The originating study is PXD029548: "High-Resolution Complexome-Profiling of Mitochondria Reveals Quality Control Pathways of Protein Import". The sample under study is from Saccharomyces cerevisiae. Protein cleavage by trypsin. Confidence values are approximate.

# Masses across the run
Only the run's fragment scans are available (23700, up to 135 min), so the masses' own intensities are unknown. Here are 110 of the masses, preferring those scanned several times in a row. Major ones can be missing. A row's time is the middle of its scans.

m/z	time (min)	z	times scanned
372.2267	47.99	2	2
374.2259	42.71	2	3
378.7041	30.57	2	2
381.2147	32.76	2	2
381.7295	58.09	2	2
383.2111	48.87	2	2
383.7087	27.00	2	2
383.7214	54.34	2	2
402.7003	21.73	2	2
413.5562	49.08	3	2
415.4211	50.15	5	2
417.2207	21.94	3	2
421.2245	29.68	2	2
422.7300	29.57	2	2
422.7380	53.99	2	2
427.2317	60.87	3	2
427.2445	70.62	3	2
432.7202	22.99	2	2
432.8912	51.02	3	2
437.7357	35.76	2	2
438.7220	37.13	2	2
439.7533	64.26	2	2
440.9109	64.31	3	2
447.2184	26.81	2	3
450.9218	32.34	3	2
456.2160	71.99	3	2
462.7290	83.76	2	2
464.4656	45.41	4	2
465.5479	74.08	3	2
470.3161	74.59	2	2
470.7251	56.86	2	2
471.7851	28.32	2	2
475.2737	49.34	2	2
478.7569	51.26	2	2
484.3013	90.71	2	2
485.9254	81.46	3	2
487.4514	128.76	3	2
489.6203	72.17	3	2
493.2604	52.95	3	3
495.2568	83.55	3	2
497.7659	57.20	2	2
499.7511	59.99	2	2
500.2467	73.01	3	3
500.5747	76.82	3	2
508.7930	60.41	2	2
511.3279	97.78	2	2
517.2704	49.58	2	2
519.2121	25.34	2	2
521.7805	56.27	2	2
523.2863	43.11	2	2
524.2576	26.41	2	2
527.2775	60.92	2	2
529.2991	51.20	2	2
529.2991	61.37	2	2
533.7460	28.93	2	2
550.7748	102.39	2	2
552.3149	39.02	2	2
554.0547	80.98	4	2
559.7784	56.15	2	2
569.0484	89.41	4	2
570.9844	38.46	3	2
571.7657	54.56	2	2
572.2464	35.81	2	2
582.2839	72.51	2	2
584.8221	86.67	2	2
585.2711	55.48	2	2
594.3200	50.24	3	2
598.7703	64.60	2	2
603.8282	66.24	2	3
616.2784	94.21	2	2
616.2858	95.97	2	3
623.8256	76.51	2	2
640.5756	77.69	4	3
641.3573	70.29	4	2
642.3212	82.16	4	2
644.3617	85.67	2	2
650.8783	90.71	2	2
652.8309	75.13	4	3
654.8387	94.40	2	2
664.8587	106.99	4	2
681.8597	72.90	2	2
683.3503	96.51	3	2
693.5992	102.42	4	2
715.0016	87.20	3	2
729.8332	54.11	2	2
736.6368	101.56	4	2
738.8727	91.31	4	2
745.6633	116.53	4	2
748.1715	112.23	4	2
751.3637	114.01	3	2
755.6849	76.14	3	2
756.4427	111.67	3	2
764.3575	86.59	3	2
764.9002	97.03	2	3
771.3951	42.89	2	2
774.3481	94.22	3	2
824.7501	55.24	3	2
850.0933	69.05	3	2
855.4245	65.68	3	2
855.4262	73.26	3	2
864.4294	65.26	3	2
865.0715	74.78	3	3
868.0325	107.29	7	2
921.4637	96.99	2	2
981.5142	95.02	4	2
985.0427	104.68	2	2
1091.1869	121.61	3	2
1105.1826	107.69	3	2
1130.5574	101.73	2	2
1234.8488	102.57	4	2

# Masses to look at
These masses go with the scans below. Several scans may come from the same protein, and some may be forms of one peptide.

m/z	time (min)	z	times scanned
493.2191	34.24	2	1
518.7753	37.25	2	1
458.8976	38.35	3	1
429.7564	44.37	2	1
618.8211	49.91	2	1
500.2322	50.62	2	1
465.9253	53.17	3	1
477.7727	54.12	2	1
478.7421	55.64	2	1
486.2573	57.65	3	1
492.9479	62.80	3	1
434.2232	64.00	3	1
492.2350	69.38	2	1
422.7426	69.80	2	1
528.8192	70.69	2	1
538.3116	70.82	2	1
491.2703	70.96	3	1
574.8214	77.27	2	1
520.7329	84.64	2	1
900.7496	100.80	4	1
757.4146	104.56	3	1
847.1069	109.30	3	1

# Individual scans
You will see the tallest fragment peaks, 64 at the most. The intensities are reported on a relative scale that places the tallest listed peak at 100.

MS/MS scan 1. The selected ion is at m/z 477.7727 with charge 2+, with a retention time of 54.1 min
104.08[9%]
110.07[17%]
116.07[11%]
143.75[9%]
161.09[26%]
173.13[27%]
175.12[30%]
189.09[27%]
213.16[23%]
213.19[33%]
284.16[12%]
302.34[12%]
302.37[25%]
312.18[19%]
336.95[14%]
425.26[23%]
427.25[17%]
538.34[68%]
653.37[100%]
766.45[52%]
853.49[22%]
Peak annotations: 110.07 immonium H, 161.09 a2, 175.12 y1, 189.09 b2, 284.16 b3-H2O, 312.18 y2, 425.26 y3, 427.25 y7^2, 538.34 y4, 653.37 y5, 766.45 y6, 853.49 y7
Sequence: TSIDLIHR - 0.99
Protein: ATP-dependent RNA helicase MRH4, mitochondrial (MRH4, P53166)

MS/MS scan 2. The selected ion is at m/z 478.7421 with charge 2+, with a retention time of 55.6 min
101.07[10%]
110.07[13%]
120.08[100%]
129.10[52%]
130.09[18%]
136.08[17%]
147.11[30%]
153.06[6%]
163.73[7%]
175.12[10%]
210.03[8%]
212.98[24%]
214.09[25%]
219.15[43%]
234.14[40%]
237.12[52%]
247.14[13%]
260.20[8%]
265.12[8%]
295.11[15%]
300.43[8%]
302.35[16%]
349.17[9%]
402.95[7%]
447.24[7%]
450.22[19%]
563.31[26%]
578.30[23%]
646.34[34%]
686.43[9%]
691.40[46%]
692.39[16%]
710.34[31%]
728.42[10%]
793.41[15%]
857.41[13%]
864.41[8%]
Peak annotations: 120.08 immonium F, 129.10 y1-H2O, 130.09 y1-NH3, 147.11 y1, 219.15 a2, 234.14 y2, 247.14 b2, 295.11 internal FM(ox), 349.17 y3, 450.22 y4, 563.31 y5, 710.34 y6, 793.41 y7-CH4SO, 857.41 y7
Sequence: VFM(ox)LTDSK - 0.99
Protein: ATP-dependent RNA helicase MRH4, mitochondrial (MRH4, P53166)

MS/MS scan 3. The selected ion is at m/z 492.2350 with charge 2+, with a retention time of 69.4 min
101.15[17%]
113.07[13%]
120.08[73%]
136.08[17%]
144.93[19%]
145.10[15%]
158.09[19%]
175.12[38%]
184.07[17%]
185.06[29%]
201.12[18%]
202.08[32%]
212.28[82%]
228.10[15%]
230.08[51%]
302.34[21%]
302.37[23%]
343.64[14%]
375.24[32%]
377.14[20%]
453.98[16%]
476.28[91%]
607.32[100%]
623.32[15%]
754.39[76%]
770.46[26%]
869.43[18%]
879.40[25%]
Peak annotations: 120.08 immonium F, 158.09 y1-NH3, 175.12 y1, 201.12 internal SL, 202.08 a2, 230.08 b2, 375.24 y3, 377.14 b3, 476.28 y4, 607.32 y5, 754.39 y6, 869.43 y7
Sequence: NDFMTSLR - 0.99
Protein: NAD-dependent malic enzyme, mitochondrial (MAE1, P36013)

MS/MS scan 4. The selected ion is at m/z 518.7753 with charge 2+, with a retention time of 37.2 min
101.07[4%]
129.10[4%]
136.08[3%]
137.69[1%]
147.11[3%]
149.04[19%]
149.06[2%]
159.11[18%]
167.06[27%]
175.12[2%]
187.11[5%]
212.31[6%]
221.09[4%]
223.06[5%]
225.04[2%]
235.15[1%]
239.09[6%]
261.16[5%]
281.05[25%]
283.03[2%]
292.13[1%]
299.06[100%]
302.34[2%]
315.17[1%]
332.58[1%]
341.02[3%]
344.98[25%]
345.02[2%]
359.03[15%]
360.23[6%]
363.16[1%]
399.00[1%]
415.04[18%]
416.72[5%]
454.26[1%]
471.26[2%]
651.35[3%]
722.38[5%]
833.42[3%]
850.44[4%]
Peak annotations: 101.07 immonium Q, 129.10 y1-H2O, 136.08 immonium Y, 147.11 y1, 159.11 a2, 187.11 b2, 261.16 y3, 315.17 b3, 360.23 y4, 471.26 y5-NH3, 651.35 y6, 722.38 y7, 833.42 b8, 850.44 y8
Sequence: SVQAYQVGGK - 0.99
Protein: Genetic interactor of prohibitins 3, mitochondrial (GEP3, Q08622)

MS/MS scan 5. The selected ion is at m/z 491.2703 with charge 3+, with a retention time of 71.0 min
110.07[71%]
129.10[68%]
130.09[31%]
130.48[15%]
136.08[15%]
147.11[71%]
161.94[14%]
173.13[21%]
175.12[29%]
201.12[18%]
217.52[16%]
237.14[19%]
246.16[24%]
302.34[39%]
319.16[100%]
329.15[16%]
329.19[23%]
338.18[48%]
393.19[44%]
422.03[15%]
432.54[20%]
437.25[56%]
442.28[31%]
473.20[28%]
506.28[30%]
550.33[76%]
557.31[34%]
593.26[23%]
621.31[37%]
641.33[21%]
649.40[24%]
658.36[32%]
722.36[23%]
Peak annotations: 110.07 immonium H, 173.13 a2, 175.12 y1, 201.12 b2, 237.14 internal HV, 246.16 y2, 329.19 y3-CH4SO, 338.18 b3, 393.19 y3, 437.25 b4, 442.28 y4-CH4SO, 506.28 y4, 550.33 b5, 557.31 y5-CH4SO, 621.31 y5, 649.40 b6, 658.36 y6-CH4SO, 722.36 y6
Sequence: SLHVLVTTDLM(ox)AR - 0.99
Protein: ATP-dependent RNA helicase MRH4, mitochondrial (MRH4, P53166)

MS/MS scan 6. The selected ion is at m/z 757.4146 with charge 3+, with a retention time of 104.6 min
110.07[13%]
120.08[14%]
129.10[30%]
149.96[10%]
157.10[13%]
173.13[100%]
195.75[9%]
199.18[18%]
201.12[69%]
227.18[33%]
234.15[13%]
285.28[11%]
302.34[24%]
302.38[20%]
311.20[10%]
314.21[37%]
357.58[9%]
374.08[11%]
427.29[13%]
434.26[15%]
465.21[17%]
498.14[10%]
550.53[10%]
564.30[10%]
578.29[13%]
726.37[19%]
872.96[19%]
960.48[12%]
Peak annotations: 110.07 immonium H, 129.10 y1-H2O, 173.13 a2, 199.18 internal II-CO, 201.12 b2, 227.18 internal II, 234.15 y2, 314.21 b3, 427.29 b4, 434.26 y4, 465.21 internal PTHE, 578.29 internal PTHEL, 726.37 y6, 872.96 y15^2
Sequence: SIILVPTHELVDQVYETVSK - 0.90
Protein: ATP-dependent RNA helicase MRH4, mitochondrial (MRH4, P53166)

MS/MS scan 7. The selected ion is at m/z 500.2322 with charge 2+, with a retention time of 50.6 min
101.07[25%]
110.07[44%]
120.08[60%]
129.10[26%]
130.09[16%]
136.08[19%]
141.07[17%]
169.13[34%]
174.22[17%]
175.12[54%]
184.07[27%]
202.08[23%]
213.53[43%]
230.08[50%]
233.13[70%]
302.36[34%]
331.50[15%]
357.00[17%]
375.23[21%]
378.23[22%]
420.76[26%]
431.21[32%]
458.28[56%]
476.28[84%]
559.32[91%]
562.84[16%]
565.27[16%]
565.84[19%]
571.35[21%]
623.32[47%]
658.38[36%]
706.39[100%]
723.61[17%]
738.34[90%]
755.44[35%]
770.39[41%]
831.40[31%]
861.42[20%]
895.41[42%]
Relative to scan 3, this peptide measures about 15.99 Da heavier. Recurring here: scan 3's b2, y1, y3 and y4. Moved by the same mass: scan 3's y5 to 623.32, y6 to 770.39.
Peak annotations: 120.08 immonium F, 175.12 y1, 202.08 a2, 230.08 b2, 375.23 y3, 458.28 y4-H2O, 476.28 y4, 559.32 y5-CH4SO, 623.32 y5, 706.39 y6-CH4SO, 770.39 y6
Sequence: NDFM(ox)TSLR - 0.99
Protein: NAD-dependent malic enzyme, mitochondrial (MAE1, P36013)

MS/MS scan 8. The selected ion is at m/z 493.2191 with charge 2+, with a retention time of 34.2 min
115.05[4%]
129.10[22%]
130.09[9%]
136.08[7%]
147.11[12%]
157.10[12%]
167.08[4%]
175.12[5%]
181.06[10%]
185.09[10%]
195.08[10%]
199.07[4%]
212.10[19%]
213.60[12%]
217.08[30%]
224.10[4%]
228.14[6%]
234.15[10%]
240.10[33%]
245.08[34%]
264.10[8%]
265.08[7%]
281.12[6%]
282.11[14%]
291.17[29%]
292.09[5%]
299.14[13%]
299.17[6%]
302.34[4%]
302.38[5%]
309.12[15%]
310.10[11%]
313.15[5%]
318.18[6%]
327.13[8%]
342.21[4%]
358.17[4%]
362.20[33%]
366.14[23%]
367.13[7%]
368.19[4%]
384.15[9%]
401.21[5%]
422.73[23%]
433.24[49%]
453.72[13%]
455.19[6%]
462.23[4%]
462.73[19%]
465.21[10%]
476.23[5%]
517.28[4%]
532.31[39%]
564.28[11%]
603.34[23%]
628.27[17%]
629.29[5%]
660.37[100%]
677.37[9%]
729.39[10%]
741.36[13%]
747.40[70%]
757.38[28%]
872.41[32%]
Peak annotations: 129.10 y1-H2O, 130.09 y1-NH3, 136.08 immonium Y, 147.11 y1, 217.08 a2, 245.08 b2, 318.18 y3, 401.21 y4-CH4SO, 465.21 y4, 564.28 y5-CH4SO, 628.27 y5, 677.37 y6-CH4SO, 741.36 y6
Sequence: DELYM(ox)GNK - 0.90
Protein: NAD-dependent malic enzyme, mitochondrial (MAE1, P36013)

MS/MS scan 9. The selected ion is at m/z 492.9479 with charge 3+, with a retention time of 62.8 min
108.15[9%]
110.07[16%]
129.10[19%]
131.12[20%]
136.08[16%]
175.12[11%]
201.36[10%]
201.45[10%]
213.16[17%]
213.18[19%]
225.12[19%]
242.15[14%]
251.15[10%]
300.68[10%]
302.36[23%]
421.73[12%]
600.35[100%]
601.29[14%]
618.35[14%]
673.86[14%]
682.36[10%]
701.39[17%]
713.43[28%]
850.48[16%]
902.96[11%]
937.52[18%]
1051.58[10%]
Peak annotations: 110.07 immonium H, 175.12 y1, 225.12 b2-NH3, 242.15 b2, 251.15 internal HI, 300.68 y5^2, 600.35 y5, 618.35 y12^2, 673.86 y13-NH3^2, 682.36 y13^2, 713.43 y6, 850.48 y7, 937.52 y8
Sequence: IQAAGVSHIPNLTR - 0.99
Protein: Genetic interactor of prohibitins 3, mitochondrial (GEP3, Q08622)

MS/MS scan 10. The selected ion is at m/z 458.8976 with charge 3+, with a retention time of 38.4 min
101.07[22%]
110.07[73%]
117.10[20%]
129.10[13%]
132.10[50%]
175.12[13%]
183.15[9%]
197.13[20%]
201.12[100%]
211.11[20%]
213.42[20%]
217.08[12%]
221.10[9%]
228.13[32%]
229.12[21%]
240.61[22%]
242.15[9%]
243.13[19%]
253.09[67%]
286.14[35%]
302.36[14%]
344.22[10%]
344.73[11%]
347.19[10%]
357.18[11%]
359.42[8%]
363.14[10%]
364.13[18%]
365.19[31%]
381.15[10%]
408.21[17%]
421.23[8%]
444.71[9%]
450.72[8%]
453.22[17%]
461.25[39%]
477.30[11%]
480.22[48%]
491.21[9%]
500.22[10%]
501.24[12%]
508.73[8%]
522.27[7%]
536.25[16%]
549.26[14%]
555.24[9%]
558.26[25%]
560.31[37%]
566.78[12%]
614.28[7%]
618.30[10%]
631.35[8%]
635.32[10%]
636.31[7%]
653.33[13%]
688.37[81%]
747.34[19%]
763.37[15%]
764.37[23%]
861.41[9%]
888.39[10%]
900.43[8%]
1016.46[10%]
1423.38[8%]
Peak annotations: 101.07 immonium Q, 110.07 immonium H, 132.10 y1, 211.11 b2-NH3, 228.13 b2, 240.61 b4^2, 242.15 y2-H2O, 243.13 y2-NH3, 347.19 b3-H2O, 357.18 y3-NH3, 365.19 b3, 381.15 internal QHD, 450.72 b8^2, 480.22 b4, 501.24 b9^2, 522.27 internal PSVHT, 549.26 b10-H2O^2, 558.26 b10^2, 636.31 internal PSVHTN, 763.37 b7, 900.43 b8
Sequence: VQHDPSVHTNQL - 0.99
Protein: NAD-dependent malic enzyme, mitochondrial (MAE1, P36013)

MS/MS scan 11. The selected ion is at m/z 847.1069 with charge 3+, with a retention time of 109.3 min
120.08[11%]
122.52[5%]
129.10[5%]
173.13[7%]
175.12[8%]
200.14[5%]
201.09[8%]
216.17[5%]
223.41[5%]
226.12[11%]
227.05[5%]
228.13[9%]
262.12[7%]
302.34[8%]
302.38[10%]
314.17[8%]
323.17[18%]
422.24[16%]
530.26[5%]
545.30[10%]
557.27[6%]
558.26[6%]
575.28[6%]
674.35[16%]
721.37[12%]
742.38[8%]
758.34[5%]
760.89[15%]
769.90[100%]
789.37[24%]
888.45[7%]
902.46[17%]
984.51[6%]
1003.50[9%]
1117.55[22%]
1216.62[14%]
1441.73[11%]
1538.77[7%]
Peak annotations: 120.08 immonium F, 175.12 y1, 200.14 internal NL-CO, 201.09 b2, 226.12 internal PQ, 228.13 internal NL, 262.12 internal FN, 314.17 internal LEA, 323.17 internal PPQ, 422.24 internal PPQV, 545.30 y4, 557.27 b5-H2O, 558.26 b5-NH3, 575.28 b5, 674.35 y5, 721.37 y12^2, 758.34 b7-NH3, 760.89 y13-H2O^2, 769.90 y13^2, 789.37 y6, 888.45 b8, 902.46 y7, 984.51 b9-NH3, 1003.50 y8, 1117.55 y9, 1216.62 y10, 1441.73 y12, 1538.77 y13
Sequence: EAFNLEALLPPQVNTLDEQLER - 0.99
Protein: NAD-dependent malic enzyme, mitochondrial (MAE1, P36013)

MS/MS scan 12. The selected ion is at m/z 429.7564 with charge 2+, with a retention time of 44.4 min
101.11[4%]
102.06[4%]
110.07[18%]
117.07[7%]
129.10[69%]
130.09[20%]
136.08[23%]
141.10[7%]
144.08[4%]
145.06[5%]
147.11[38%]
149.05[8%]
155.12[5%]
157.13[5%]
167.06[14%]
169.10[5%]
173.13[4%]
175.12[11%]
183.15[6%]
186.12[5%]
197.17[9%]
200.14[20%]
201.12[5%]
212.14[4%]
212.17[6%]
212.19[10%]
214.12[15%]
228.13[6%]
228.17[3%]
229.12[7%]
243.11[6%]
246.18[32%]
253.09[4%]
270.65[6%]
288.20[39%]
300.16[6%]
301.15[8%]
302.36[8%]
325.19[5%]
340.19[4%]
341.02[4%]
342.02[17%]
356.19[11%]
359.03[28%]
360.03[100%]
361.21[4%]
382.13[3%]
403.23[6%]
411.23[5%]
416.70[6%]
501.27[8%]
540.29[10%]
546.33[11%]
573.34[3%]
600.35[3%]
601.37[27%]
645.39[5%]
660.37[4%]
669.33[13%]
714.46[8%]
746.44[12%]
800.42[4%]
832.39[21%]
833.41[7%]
Peak annotations: 101.11 immonium K, 117.07 a2, 129.10 y1-H2O, 130.09 y1-NH3, 145.06 b2, 147.11 y1, 228.17 y2-H2O, 246.18 y2, 601.37 y5, 714.46 y6
Sequence: GSINQIVK - 0.50
Protein: Genetic interactor of prohibitins 3, mitochondrial (GEP3, Q08622), if the peptide is right

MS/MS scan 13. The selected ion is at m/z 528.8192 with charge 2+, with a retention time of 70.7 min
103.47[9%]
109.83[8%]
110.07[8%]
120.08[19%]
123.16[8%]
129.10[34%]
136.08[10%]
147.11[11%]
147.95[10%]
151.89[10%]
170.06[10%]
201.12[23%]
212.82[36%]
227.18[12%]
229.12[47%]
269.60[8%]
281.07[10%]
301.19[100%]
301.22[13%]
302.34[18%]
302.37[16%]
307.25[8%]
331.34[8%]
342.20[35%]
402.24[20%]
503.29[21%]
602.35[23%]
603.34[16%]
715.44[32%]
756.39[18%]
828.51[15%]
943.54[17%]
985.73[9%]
Peak annotations: 129.10 y1-H2O, 147.11 y1, 201.12 a2, 227.18 internal IL, 229.12 b2, 301.19 y3, 342.20 b3, 402.24 y4, 503.29 y5, 602.35 y6, 715.44 y7, 943.54 y9
Sequence: IDILVTTPGK - 0.99
Protein: ATP-dependent RNA helicase MRH4, mitochondrial (MRH4, P53166)

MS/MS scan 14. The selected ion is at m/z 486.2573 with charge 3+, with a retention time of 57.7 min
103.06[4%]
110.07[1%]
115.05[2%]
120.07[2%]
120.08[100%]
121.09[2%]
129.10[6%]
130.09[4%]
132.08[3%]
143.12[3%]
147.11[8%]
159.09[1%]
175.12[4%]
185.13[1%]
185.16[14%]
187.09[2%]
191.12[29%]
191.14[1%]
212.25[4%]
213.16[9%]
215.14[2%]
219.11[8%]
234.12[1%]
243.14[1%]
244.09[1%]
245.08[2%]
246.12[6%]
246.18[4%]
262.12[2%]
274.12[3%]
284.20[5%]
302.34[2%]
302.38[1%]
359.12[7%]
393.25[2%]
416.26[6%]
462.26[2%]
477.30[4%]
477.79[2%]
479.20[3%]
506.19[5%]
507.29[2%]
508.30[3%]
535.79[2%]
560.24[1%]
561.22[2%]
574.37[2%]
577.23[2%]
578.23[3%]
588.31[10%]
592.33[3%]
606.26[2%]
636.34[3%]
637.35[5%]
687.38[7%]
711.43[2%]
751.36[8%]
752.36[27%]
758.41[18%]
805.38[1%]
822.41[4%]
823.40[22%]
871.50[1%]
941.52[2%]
Peak annotations: 110.07 immonium H, 159.09 immonium W, 175.12 y1, 246.12 a2, 274.12 b2, 462.26 y8-H2O^2, 535.79 y9^2, 574.37 y5, 592.33 y10^2, 711.43 y6, 941.52 y8
Sequence: SWLEETHSAIKR - 0.85
Protein: ATP-dependent RNA helicase MRH4, mitochondrial (MRH4, P53166)

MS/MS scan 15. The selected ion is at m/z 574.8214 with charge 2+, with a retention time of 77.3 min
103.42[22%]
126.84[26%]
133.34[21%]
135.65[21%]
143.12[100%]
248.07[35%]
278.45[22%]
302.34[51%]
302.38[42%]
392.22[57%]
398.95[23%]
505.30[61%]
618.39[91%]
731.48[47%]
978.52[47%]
Peak annotations: 143.12 a2, 248.07 internal SC(cam), 392.22 y4, 505.30 y5, 618.39 y6, 731.48 y7, 978.52 y9
Sequence: GLSC(cam)IILGSTK - 0.99
Protein: 3-oxoacyl-[acyl-carrier-protein] reductase (OAR1, P35731)

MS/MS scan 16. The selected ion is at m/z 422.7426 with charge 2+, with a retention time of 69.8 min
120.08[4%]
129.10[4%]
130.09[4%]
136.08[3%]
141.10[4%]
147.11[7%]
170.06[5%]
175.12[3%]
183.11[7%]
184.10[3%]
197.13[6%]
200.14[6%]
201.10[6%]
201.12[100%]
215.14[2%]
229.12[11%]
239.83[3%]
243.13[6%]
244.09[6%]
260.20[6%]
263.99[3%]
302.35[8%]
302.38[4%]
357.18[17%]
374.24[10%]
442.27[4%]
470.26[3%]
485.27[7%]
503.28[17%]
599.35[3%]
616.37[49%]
Peak annotations: 129.10 y1-H2O, 130.09 y1-NH3, 147.11 y1, 201.12 a2, 215.14 internal LE-CO, 229.12 b2, 243.13 internal LE, 244.09 internal EN, 260.20 y2, 357.18 internal LEN, 374.24 y3, 470.26 internal LLEN, 485.27 y4-H2O, 503.28 y4, 599.35 y5-NH3, 616.37 y5
Sequence: DLLENIK - 0.90
Protein: ATP-dependent RNA helicase MRH4, mitochondrial (MRH4, P53166)

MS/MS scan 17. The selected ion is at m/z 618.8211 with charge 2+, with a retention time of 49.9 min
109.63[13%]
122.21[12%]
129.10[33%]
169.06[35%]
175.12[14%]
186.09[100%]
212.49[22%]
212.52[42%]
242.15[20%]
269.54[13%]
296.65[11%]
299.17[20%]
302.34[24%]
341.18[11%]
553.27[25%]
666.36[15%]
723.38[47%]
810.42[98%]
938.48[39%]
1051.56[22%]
Peak annotations: 169.06 b2-NH3, 175.12 y1, 186.09 b2, 242.15 internal QL, 299.17 b3, 553.27 y4, 666.36 y5, 723.38 y6, 810.42 y7, 938.48 y8, 1051.56 y9
Sequence: GQLQSGLSYQR - 0.99
Protein: 3-oxoacyl-[acyl-carrier-protein] reductase (OAR1, P35731)

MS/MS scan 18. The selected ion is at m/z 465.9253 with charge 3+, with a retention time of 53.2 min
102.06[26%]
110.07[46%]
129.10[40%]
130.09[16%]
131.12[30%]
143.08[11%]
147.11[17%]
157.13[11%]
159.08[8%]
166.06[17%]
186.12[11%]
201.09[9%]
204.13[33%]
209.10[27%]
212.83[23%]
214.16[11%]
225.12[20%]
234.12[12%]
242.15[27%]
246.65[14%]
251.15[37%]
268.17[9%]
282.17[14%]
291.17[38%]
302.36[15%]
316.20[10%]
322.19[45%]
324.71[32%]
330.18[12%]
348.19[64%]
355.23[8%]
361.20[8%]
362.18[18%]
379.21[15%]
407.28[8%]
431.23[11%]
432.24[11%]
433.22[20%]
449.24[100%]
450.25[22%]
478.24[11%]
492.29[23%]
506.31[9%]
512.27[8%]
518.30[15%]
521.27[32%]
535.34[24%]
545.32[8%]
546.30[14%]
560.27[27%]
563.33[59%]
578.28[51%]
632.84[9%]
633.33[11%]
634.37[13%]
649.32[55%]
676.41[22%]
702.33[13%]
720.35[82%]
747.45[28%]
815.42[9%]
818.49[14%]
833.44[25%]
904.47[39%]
Peak annotations: 102.06 immonium E, 110.07 immonium H, 129.10 y1-H2O, 130.09 y1-NH3, 143.08 internal AA, 147.11 y1, 159.08 internal TG, 186.12 y2-H2O, 201.09 internal AE, 204.13 y2, 209.10 internal HA, 214.16 a2, 225.12 y5^2, 242.15 b2, 246.65 b4^2, 251.15 internal IH, 282.17 b5^2, 291.17 y3, 322.19 internal IHA, 330.18 y4-H2O, 348.19 y4, 355.23 b3, 379.21 internal QIH, 431.23 y5-H2O, 449.24 y5, 450.25 internal QIHA, 492.29 b4, 512.27 y11-H2O^2, 521.27 y11^2, 535.34 a5, 545.32 b5-H2O, 546.30 b5-NH3, 560.27 y6-H2O, 563.33 b5, 578.28 y6, 632.84 y13-H2O^2, 633.33 y13-NH3^2, 649.32 y7, 676.41 b6, 702.33 y8-H2O, 720.35 y8, 747.45 b7, 815.42 y9-H2O, 818.49 b8, 833.44 y9, 904.47 y10
Sequence: LQIHAIAAETGSGK - 0.99
Protein: ATP-dependent RNA helicase MRH4, mitochondrial (MRH4, P53166)

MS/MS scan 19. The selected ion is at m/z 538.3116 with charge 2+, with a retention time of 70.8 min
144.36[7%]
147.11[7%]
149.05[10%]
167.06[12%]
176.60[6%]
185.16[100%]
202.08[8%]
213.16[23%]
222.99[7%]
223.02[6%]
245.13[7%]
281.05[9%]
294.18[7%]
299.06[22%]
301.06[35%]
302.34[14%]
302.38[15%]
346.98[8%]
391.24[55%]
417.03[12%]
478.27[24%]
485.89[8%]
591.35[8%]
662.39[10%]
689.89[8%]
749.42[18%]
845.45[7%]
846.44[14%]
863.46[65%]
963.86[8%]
Peak annotations: 147.11 y1, 185.16 a2, 202.08 internal NS, 213.16 b2, 245.13 internal PF, 294.18 y2, 391.24 y3, 478.27 y4, 591.35 y5, 662.39 y6, 749.42 y7, 845.45 y8-H2O, 846.44 y8-NH3, 863.46 y8
Sequence: VINSALSPFK - 0.99
Protein: ATP-dependent RNA helicase MRH4, mitochondrial (MRH4, P53166)

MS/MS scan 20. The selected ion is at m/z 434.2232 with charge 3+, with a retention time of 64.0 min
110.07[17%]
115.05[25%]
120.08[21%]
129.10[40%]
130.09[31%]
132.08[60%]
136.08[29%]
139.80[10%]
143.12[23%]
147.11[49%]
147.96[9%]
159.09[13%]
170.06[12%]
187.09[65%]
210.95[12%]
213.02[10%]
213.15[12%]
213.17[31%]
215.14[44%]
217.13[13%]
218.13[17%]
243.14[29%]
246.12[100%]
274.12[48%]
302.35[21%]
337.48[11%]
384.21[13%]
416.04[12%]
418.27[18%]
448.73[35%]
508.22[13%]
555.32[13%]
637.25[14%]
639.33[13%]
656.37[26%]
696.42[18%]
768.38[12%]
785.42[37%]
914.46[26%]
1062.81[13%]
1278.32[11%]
Against scan 14, this peptide measures about 156.10 Da lighter. Shared peaks include scan 14's b2. Shifted by that mass: scan 14's y5 to 418.27 (y4 here), y8 to 785.42 (y7 here).
Peak annotations: 110.07 immonium H, 129.10 y1-H2O, 130.09 y1-NH3, 147.11 y1, 159.09 immonium W, 215.14 internal LE-CO, 243.14 internal LE, 246.12 a2, 274.12 b2, 384.21 y7-H2O^2, 418.27 y4, 448.73 y8-H2O^2, 656.37 y6, 785.42 y7, 914.46 y8
Sequence: SWLEETHSAIK - 0.98
Protein: ATP-dependent RNA helicase MRH4, mitochondrial (MRH4, P53166)

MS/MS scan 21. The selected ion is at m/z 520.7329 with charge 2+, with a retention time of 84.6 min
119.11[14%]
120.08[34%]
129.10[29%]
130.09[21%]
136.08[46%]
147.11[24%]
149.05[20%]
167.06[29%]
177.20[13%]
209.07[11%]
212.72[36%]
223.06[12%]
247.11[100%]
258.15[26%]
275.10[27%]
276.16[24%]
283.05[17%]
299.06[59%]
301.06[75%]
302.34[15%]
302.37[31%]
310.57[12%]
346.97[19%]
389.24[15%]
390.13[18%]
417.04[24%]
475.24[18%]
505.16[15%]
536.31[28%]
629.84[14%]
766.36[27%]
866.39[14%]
Peak annotations: 120.08 immonium F, 129.10 y1-H2O, 130.09 y1-NH3, 136.08 immonium Y, 147.11 y1, 247.11 a2, 258.15 y2-H2O, 275.10 b2, 276.16 y2, 389.24 y3, 390.13 b3, 505.16 b4, 536.31 y4, 766.36 y6
Sequence: (pyro)-QYDDFLEK - 0.99
Protein: NAD-dependent malic enzyme, mitochondrial (MAE1, P36013)

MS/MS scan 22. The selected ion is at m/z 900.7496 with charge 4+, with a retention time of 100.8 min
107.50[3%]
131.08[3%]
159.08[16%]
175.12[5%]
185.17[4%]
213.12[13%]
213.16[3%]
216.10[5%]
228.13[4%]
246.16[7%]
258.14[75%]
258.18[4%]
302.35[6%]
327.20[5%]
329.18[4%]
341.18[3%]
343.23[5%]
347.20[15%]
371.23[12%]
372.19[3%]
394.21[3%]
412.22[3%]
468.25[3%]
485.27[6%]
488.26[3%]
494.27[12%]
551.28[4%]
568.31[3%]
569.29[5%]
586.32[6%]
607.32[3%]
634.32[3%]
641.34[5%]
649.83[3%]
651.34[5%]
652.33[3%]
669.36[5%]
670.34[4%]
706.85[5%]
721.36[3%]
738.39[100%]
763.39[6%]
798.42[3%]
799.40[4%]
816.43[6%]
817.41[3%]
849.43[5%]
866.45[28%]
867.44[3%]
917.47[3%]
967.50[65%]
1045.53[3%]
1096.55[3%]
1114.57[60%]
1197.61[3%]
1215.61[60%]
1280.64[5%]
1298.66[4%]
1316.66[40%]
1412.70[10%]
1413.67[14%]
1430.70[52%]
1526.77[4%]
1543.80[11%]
Peak annotations: none made
Sequence: not identified

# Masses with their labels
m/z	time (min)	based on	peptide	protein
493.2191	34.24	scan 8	DELYM(ox)GNK	MAE1
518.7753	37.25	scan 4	SVQAYQVGGK	GEP3
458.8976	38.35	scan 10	VQHDPSVHTNQL	MAE1
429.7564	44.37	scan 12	GSINQIVK (uncertain)	GEP3, if the peptide is right
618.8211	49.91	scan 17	GQLQSGLSYQR	OAR1
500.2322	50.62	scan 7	NDFM(ox)TSLR	MAE1
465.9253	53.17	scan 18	LQIHAIAAETGSGK	MRH4
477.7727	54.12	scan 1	TSIDLIHR	MRH4
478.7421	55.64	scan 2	VFM(ox)LTDSK	MRH4
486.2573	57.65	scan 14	SWLEETHSAIKR	MRH4
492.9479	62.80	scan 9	IQAAGVSHIPNLTR	GEP3
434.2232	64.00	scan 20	SWLEETHSAIK	MRH4
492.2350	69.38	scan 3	NDFMTSLR	MAE1
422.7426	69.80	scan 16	DLLENIK	MRH4
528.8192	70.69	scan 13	IDILVTTPGK	MRH4
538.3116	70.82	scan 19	VINSALSPFK	MRH4
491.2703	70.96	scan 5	SLHVLVTTDLM(ox)AR	MRH4
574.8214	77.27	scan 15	GLSC(cam)IILGSTK	OAR1
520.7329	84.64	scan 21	(pyro)-QYDDFLEK	MAE1
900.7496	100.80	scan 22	no label	-
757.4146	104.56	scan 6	SIILVPTHELVDQVYETVSK	MRH4
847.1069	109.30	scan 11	EAFNLEALLPPQVNTLDEQLER	MAE1

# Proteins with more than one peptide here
- Scans 1, 2, 5, 6, 13, 14, 16, 18, 19 and 20: 10 peptides of ATP-dependent RNA helicase MRH4, mitochondrial (MRH4, P53166). These scans cover residues 157-170, 204-223, 243-249, 252-261, 296-307, 355-364, 485-497, 515-522 and 535-542 of its 561 residues.
- Scans 3, 7, 8, 10, 11 and 21: 5 peptides of NAD-dependent malic enzyme, mitochondrial (MAE1, P36013). These scans cover residues 121-142, 157-164, 291-298, 306-313 and 658-669 of its 669 residues.
- Scans 4 and 9: 2 peptides of Genetic interactor of prohibitins 3, mitochondrial (GEP3, Q08622). These scans cover residues 271-294 of its 556 residues. Scan 12 may belong here too.
- Scans 15 and 17: 2 peptides of 3-oxoacyl-[acyl-carrier-protein] reductase (OAR1, P35731). These scans cover residues 28-38 and 49-59 of its 278 residues.